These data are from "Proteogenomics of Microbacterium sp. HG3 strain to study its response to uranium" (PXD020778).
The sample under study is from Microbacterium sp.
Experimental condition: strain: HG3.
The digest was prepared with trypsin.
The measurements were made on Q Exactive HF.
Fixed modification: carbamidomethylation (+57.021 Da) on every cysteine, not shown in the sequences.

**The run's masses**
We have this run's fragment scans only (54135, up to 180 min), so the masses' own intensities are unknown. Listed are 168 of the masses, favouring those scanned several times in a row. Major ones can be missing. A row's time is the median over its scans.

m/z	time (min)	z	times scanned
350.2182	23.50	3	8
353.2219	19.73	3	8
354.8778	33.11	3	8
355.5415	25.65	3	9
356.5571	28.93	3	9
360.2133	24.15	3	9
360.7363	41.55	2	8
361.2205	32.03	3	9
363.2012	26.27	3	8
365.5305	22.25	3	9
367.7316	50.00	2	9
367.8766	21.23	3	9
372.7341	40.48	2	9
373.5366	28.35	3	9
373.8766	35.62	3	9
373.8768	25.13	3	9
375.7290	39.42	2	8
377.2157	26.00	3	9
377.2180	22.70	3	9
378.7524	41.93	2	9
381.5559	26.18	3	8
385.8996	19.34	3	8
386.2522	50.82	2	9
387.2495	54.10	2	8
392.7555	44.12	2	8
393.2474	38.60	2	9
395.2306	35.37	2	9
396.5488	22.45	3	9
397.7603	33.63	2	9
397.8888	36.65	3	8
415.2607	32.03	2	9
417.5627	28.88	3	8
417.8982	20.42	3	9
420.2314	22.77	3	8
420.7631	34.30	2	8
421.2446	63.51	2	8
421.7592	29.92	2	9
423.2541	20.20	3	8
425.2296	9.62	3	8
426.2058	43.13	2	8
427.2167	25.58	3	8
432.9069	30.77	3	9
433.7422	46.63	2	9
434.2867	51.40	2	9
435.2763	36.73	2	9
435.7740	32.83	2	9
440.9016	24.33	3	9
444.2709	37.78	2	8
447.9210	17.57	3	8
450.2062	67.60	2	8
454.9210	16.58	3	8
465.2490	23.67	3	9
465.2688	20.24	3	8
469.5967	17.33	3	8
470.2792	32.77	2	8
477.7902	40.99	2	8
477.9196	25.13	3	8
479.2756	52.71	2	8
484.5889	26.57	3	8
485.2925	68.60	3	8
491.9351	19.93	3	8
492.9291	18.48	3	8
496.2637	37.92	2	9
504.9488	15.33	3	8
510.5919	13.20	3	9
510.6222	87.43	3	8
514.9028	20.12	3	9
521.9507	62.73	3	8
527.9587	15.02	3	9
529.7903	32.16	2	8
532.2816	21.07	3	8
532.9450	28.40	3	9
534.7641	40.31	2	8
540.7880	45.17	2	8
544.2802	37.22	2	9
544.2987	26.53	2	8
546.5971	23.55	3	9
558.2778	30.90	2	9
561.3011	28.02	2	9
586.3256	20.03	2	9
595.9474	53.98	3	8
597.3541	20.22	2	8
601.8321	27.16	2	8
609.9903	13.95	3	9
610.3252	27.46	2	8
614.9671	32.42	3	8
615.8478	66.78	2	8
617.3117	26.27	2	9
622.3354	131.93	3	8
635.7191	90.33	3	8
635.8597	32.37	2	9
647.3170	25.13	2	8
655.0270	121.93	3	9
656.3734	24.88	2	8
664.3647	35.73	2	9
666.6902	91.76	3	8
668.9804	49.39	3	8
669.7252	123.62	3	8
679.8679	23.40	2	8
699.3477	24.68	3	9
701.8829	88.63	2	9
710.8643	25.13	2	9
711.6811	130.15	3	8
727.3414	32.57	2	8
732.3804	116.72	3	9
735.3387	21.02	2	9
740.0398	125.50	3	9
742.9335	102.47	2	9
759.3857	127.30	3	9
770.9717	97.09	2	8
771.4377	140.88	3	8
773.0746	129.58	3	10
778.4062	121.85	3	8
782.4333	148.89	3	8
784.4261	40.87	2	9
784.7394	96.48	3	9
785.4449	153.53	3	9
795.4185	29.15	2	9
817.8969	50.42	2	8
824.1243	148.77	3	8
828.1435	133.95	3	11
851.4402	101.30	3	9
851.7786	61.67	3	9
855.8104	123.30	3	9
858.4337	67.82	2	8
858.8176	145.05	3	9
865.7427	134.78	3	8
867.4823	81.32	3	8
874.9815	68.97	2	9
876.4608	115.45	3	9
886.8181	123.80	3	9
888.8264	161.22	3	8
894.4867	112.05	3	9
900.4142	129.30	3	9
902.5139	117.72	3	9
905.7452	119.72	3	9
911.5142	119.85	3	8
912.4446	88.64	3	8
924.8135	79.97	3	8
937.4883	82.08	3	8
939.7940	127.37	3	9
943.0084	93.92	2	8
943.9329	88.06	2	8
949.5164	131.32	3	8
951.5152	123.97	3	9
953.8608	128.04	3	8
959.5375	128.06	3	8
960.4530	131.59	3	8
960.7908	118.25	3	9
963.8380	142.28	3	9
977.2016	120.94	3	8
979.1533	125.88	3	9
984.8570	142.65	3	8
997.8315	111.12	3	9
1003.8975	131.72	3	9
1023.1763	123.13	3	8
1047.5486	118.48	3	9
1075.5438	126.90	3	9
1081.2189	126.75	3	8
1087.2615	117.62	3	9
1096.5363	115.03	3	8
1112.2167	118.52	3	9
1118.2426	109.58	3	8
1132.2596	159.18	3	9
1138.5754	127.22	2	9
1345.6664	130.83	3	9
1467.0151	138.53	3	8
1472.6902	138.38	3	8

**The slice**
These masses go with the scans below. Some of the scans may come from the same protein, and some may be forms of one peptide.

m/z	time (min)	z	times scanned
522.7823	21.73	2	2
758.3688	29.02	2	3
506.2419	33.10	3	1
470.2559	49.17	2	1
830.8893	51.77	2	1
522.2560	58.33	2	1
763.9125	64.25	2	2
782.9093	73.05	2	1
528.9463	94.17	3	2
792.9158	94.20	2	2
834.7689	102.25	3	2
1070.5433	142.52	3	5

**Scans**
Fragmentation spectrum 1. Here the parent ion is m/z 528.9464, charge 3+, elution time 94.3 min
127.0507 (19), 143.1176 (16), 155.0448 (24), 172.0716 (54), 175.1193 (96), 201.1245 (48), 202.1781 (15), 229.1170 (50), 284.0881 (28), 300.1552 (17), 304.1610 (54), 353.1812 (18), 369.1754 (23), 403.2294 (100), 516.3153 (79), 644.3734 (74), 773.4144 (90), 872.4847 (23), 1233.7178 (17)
Assignments: 175.1193: y1 +R, 304.1610: y2 +E, 403.2294: y3 +V, 516.3153: y4 +L, 644.3734: y5 +Q, 773.4144: y6 +E, 872.4847: y7 +V, 172.0716: b2 +GN, 155.0448: b2-17, 284.0881: b3-17, 201.1245: internal LD-28, 229.1170: internal LD, 300.1552: internal DLA
Top candidate: GNELDLAVEQLVER (confident, 99%)

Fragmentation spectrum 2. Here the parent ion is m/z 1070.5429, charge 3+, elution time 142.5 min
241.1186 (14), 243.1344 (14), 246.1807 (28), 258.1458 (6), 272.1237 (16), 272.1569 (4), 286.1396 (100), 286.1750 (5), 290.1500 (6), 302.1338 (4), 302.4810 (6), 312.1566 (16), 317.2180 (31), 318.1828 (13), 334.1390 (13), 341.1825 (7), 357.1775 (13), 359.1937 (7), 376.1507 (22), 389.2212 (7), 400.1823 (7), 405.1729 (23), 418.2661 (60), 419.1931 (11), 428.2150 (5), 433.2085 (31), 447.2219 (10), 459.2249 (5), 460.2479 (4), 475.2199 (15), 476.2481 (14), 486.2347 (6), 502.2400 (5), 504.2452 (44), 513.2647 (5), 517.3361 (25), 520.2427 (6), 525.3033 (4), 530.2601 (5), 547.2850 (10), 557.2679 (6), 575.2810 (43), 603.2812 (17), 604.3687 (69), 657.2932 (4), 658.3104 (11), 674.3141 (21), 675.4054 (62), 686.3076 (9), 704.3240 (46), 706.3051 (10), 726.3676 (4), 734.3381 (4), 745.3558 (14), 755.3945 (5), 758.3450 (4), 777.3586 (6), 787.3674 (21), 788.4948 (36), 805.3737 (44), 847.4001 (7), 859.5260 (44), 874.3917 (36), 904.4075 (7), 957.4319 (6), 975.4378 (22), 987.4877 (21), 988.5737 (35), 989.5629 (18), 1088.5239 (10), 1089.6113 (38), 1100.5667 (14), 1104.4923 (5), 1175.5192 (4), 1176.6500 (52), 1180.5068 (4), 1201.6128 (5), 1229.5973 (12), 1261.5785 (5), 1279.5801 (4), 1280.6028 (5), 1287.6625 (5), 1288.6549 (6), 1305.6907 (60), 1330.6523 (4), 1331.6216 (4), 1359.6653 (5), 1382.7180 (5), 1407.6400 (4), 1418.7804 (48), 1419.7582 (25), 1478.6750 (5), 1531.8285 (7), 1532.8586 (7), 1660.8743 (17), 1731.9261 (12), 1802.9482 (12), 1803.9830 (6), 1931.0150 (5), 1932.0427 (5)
Assignments: 246.1807: y2 +VK, 317.2180: y3 +A, 418.2661: y4 +T, 517.3361: y5 +V, 604.3687: y6 +S, 675.4054: y7 +A, 788.4948: y8 +L, 859.5260: y9 +A, 988.5737: y10 +E, 1089.6113: y11 +T, 1176.6500: y12 +S, 1305.6907: y13 +E, 1418.7804: y14 +L, 1660.8743: y16 +EI, 1731.9261: y17 +A, 1802.9482: y18 +A, 1931.0150: y19 +Q, 286.1396: b3 +DAV, 433.2085: b4 +F, 504.2452: b5 +A, 575.2810: b6 +A, 704.3240: b7 +E, 805.3737: b8 +T, 1180.5068: b11 +PDY, 1279.5801: b12 +V, 1407.6400: b13 +Q, 1478.6750: b14 +A, 1287.6625: y13-18, 1288.6549: y13-17, 486.2347: b5-18, 557.2679: b6-18, 686.3076: b7-18, 787.3674: b8-18, 1261.5785: b12-18, 258.1458: a3, 476.2481: a5, 547.2850: a6, 243.1344: internal EI, 272.1237: internal AAE, 290.1500: internal FAA, 302.1338: internal AET, 318.1828: internal AVF, 359.1937: internal ASVT, 376.1507: internal PDY, 389.2212: internal AVFA, 400.1823: internal QAAE, 419.1931: internal FAAE, 475.2199: internal PDYV, 603.2812: internal PDYVQ, 674.3141: internal PDYVQA
Top candidate: DAVFAAETPDYVQAAEILESTEALASVTAVK (confident, 99%)

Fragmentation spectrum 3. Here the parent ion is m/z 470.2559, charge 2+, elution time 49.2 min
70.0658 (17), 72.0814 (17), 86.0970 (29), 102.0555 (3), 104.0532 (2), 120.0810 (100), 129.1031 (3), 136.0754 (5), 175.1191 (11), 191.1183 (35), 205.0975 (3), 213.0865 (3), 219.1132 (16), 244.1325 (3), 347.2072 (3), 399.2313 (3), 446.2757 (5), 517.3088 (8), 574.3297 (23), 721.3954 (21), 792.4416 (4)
Assignments: 175.1191: y1 +R, 347.2072: y3 +TA, 446.2757: y4 +V, 517.3088: y5 +A, 574.3297: y6 +G, 721.3954: y7 +F, 792.4416: y8 +A, 219.1132: b2 +FA, 191.1183: a2, 205.0975: internal FG, 72.0814: imm(V), 120.0810: imm(F)
Top candidate: FAFGAVTAR (confident, 99%)
Protein: DUF3375 domain-containing protein (PWF71_09255, A0AAJ5SFZ4, Microbacterium maritypicum)

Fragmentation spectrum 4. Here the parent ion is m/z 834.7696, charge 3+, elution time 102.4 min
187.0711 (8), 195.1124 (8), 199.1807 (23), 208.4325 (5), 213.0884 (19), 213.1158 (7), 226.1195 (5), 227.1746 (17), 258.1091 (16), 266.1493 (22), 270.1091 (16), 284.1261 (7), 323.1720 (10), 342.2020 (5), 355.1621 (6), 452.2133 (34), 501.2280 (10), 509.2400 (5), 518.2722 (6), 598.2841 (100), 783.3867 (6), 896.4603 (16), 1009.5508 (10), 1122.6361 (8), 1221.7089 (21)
Assignments: 501.2280: y6, 598.2841: y7 +P, 227.1746: b2 +IL, 342.2020: b3 +D, 896.4603: b8, 1009.5508: b9 +I, 1122.6361: b10 +L, 1221.7089: b11 +V, 258.1091: y3-18, 199.1807: a2, 187.0711: internal DA, 195.1124: internal PP, 213.0884: internal PD, 226.1195: internal PAG, 266.1493: internal PPA, 270.1091: internal GPD, 284.1261: internal EGP, 323.1720: internal PPAG, 355.1621: internal PAGE, 452.2133: internal PPAGE
Top candidate: ILDAAQFHILVTEGPDALPPAGEGA (probable, 90%)

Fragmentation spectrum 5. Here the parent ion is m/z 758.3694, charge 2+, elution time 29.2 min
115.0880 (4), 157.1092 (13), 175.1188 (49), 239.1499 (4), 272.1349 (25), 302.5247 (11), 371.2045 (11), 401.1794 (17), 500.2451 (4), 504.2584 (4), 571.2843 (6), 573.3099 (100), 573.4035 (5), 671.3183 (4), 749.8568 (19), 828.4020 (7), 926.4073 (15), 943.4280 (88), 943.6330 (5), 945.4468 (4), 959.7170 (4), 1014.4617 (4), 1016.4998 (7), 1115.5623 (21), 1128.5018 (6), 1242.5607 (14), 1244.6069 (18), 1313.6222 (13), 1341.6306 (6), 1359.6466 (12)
Assignments: 175.1188: y1 +R, 573.3099: y5, 945.4468: y8 +WAD, 1016.4998: y9 +A, 1115.5623: y10 +V, 1244.6069: y11 +E, 1359.6466: y12 +D, 272.1349: b2 +RD, 401.1794: b3 +E, 500.2451: b4 +V, 571.2843: b5 +A, 828.4020: b7 +WA, 943.4280: b8 +D, 1014.4617: b9 +A, 1128.5018: b10 +N, 1242.5607: b11 +N, 1341.6306: b12 +V, 671.3183: b12^2, 157.1092: y1-18, 371.2045: y3-17, 926.4073: b8-17, 1313.6222: a12, 749.8568: prec-17^2
Top candidate: RDEVAWADANNVR (confident, 99%)

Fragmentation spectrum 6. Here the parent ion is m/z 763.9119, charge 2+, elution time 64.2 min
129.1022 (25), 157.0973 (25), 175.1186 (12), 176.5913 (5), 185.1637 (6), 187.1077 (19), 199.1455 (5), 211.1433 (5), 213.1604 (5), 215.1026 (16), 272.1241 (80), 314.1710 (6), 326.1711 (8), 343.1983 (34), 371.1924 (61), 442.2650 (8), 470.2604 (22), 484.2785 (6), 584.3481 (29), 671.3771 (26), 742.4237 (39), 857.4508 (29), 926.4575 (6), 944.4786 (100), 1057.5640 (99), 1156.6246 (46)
Assignments: 175.1186: y1 +R, 584.3481: y5, 671.3771: y6 +S, 742.4237: y7 +A, 857.4508: y8 +D, 944.4786: y9 +S, 1057.5640: y10 +L, 1156.6246: y11 +V, 157.0973: b2 +GV, 272.1241: b3 +D, 371.1924: b4 +V, 470.2604: b5 +V, 129.1022: a2, 343.1983: a4, 442.2650: a5, 185.1637: internal VL-28, 187.1077: internal VD-28, 199.1455: internal VV, 213.1604: internal VL, 215.1026: internal VD, 314.1710: internal VDV
Top candidate: GVDVVLSDASPAQLR (confident, 99%)

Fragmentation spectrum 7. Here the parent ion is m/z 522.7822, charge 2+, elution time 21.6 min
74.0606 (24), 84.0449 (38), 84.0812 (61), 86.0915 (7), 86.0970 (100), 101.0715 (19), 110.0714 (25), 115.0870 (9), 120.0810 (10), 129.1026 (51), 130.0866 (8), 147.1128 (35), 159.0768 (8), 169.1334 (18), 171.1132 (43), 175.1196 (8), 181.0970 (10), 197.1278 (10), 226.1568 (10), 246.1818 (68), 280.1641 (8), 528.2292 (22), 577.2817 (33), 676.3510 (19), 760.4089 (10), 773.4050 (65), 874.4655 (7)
Assignments: 147.1128: y1 +K, 246.1818: y2 +V, 577.2817: y5 +SED, 676.3510: y6 +V, 773.4050: y7 +P, 171.1132: b2 +LG, 129.1026: y1-18, 130.0866: y1-17, 159.0768: internal GT, 169.1334: internal PV-28, 197.1278: internal PV, 528.2292: internal PVSED, 74.0606: imm(T), 84.0449: imm(E-18), 84.0812: imm(K-17), 86.0970: imm(L/I)
Top candidate: LGTPVSEDVK (possible, 55%); LGTPVTDDVK (possible, 40%)
More than one peptide fits the precursor and some of the fragments.

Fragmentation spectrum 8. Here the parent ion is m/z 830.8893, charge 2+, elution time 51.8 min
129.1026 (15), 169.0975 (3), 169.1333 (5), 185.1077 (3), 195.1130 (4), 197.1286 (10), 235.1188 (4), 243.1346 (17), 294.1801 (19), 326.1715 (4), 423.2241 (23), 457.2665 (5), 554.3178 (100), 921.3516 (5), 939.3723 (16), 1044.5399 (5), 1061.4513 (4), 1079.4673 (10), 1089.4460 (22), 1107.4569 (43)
Assignments: 457.2665: y4, 554.3178: y5 +P, 235.1188: b2 +HP, 939.3723: b8, 1107.4569: b10 +PA, 243.1346: y2-18, 921.3516: b8-18, 1089.4460: b10-18, 1079.4673: a10, 169.0975: internal PA, 169.1333: internal PV-28, 195.1130: internal PP, 197.1286: internal PV, 294.1801: internal PPV, 326.1715: internal PVE, 423.2241: internal PPVE
Top candidate: HPEESETEPAPPVEL (probable, 90%)
Protein: Methionine/alanine import family NSS transporter small subunit (NMQ05_03010, A0ACD4B869, Microbacterium maritypicum)

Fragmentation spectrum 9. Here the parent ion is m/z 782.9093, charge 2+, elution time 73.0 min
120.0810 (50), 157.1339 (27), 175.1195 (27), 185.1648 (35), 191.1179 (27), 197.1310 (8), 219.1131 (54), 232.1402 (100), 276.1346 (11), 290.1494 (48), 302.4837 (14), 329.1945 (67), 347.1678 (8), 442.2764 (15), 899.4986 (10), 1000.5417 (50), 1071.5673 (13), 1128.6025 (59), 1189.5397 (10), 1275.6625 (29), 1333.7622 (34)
Assignments: 175.1195: y1 +R, 232.1402: y2 +G, 329.1945: y3 +P, 442.2764: y4 +L, 899.4986: y9, 1000.5417: y10 +T, 1071.5673: y11 +A, 1128.6025: y12 +G, 1275.6625: y13 +F, 219.1131: b2 +FA, 290.1494: b3 +A, 191.1179: a2, 276.1346: internal AFG, 120.0810: imm(F)
Top candidate: FAAFGATDSGVVLPGR (confident, 99%)

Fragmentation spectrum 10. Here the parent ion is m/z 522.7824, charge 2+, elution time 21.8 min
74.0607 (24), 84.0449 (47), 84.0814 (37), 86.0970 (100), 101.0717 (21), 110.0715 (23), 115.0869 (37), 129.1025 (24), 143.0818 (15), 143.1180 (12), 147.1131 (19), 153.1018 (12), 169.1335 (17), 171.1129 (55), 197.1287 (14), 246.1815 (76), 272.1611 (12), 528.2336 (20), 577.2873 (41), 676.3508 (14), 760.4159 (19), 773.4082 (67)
Assignments: 147.1131: y1 +K, 246.1815: y2 +V, 577.2873: y5 +SED, 676.3508: y6 +V, 773.4082: y7 +P, 171.1129: b2 +LG, 272.1611: b3 +T, 129.1025: y1-18, 153.1018: b2-18, 143.1180: a2, 169.1335: internal PV-28, 197.1287: internal PV, 528.2336: internal PVSED, 74.0607: imm(T), 84.0449: imm(E-18), 84.0814: imm(K-17), 86.0970: imm(L/I)
Top candidate: LGTPVSEDVK (likely, 65%); LGTPVTDDVK (unlikely, 35%)
More than one peptide fits the precursor and some of the fragments.

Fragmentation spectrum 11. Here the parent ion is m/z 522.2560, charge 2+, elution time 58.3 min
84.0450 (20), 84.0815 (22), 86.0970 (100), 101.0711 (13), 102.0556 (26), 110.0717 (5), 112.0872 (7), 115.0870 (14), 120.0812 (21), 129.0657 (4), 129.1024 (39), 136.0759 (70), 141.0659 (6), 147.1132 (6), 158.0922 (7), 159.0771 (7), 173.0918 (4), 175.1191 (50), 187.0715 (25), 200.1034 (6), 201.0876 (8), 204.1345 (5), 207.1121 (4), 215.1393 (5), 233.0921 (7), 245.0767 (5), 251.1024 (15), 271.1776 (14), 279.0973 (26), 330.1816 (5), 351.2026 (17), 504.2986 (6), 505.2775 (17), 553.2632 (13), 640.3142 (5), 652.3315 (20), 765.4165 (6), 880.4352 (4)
Assignments: 147.1132: y1 +K, 204.1345: y2 +G, 351.2026: y3 +F, 553.2632: y5 +SD, 652.3315: y6 +V, 765.4165: y7 +I, 880.4352: y8 +D, 279.0973: b2 +YD, 129.1024: y1-18, 251.1024: a2, 84.0815: imm(K-17), 86.0970: imm(L/I), 120.0812: imm(F), 136.0759: imm(Y)
Top candidate: YDIVSDFGK (confident, 99%)
Protein: CDP-diacylglycerol--glycerol-3-phosphate 3-phosphatidyltransferase (pgsA, A0ACD4B277, Microbacterium maritypicum)

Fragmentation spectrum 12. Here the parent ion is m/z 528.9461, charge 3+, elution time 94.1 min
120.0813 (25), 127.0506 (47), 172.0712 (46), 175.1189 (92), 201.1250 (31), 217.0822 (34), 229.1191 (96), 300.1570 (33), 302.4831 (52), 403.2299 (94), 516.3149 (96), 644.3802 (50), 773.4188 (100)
The same precursor as scan 1 and at about the same time. Shared peaks include scan 1's b2, y1, y3, y4, y5 and y6.
Assignments: 175.1189: y1 +R, 403.2299: y3 +VE, 516.3149: y4 +L, 644.3802: y5 +Q, 773.4188: y6 +E, 172.0712: b2 +GN, 201.1250: internal LD-28, 229.1191: internal LD, 300.1570: internal DLA
Top candidate: GNELDLAVEQLVER (probable, 90%)

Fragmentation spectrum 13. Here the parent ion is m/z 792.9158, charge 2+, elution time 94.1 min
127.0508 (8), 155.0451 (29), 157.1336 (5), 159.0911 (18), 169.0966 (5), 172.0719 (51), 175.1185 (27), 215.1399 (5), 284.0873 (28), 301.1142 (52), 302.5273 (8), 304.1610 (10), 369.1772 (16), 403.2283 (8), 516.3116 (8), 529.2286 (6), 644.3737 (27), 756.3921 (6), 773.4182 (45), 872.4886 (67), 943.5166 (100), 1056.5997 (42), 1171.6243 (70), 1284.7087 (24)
The same neutral mass as scan 1, in a different charge state and at about the same time. The peaks in common include scan 1's b2, y1, y2, y3, y4, y5, y6 and y7.
Assignments: 175.1185: y1 +R, 304.1610: y2 +E, 403.2283: y3 +V, 516.3116: y4 +L, 644.3737: y5 +Q, 773.4182: y6 +E, 872.4886: y7 +V, 943.5166: y8 +A, 1056.5997: y9 +L, 1171.6243: y10 +D, 1284.7087: y11 +L, 172.0719: b2 +GN, 301.1142: b3 +E, 529.2286: b5 +LD, 756.3921: y6-17, 155.0451: b2-17, 284.0873: b3-17
Top candidate: GNELDLAVEQLVER (confident, 99%)

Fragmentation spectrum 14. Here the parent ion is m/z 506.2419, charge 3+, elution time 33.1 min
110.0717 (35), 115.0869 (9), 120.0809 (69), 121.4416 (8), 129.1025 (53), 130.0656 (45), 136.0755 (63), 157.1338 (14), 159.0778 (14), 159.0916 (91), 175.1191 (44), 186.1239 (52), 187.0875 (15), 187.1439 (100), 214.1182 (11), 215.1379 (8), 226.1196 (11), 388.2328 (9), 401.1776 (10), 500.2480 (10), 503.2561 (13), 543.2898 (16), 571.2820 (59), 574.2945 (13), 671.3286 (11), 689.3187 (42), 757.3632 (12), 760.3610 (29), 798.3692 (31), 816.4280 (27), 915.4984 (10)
Relative to scan 5, this peptide measures about 0.98 Da heavier. Recurring here: scan 5's b3, b4, b5 and y1. Shifted by that mass: that scan's y5 to 574.2945.
Assignments: 175.1191: y1 +R, 388.2328: y3 +NV, 503.2561: y4 +N(deam), 574.2945: y5 +A, 689.3187: y6 +D, 760.3610: y7 +A, 401.1776: b3 +RDE, 500.2480: b4 +V, 571.2820: b5 +A, 757.3632: b6 +W, 543.2898: a5, 159.0916: imm(W)
Top candidate: RDEVAWADAN(deam)NVR (probable, 90%); RDEVAWADANN(deam)VR (unlikely, 10%)
These differ only in where the modification sits.

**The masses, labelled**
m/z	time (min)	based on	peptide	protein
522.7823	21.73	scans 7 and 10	LGTPVSEDVK (uncertain)	-
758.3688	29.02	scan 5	RDEVAWADANNVR	-
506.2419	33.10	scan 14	RDEVAWADAN(deam)NVR (site uncertain)	-
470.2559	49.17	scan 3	FAFGAVTAR	DUF3375 domain-containing protein (A0AAJ5SFZ4)
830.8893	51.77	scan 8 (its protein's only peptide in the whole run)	HPEESETEPAPPVEL	Methionine/alanine import family NSS transporter small subunit (A0ACD4B869) (rests on one peptide)
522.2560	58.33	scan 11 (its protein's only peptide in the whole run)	YDIVSDFGK	pgsA (rests on one peptide)
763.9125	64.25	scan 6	GVDVVLSDASPAQLR	-
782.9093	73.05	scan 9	FAAFGATDSGVVLPGR	-
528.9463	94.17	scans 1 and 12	GNELDLAVEQLVER	-
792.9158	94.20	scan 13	GNELDLAVEQLVER	-
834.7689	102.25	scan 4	ILDAAQFHILVTEGPDALPPAGEGA	-
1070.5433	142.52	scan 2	DAVFAAETPDYVQAAEILESTEALASVTAVK	-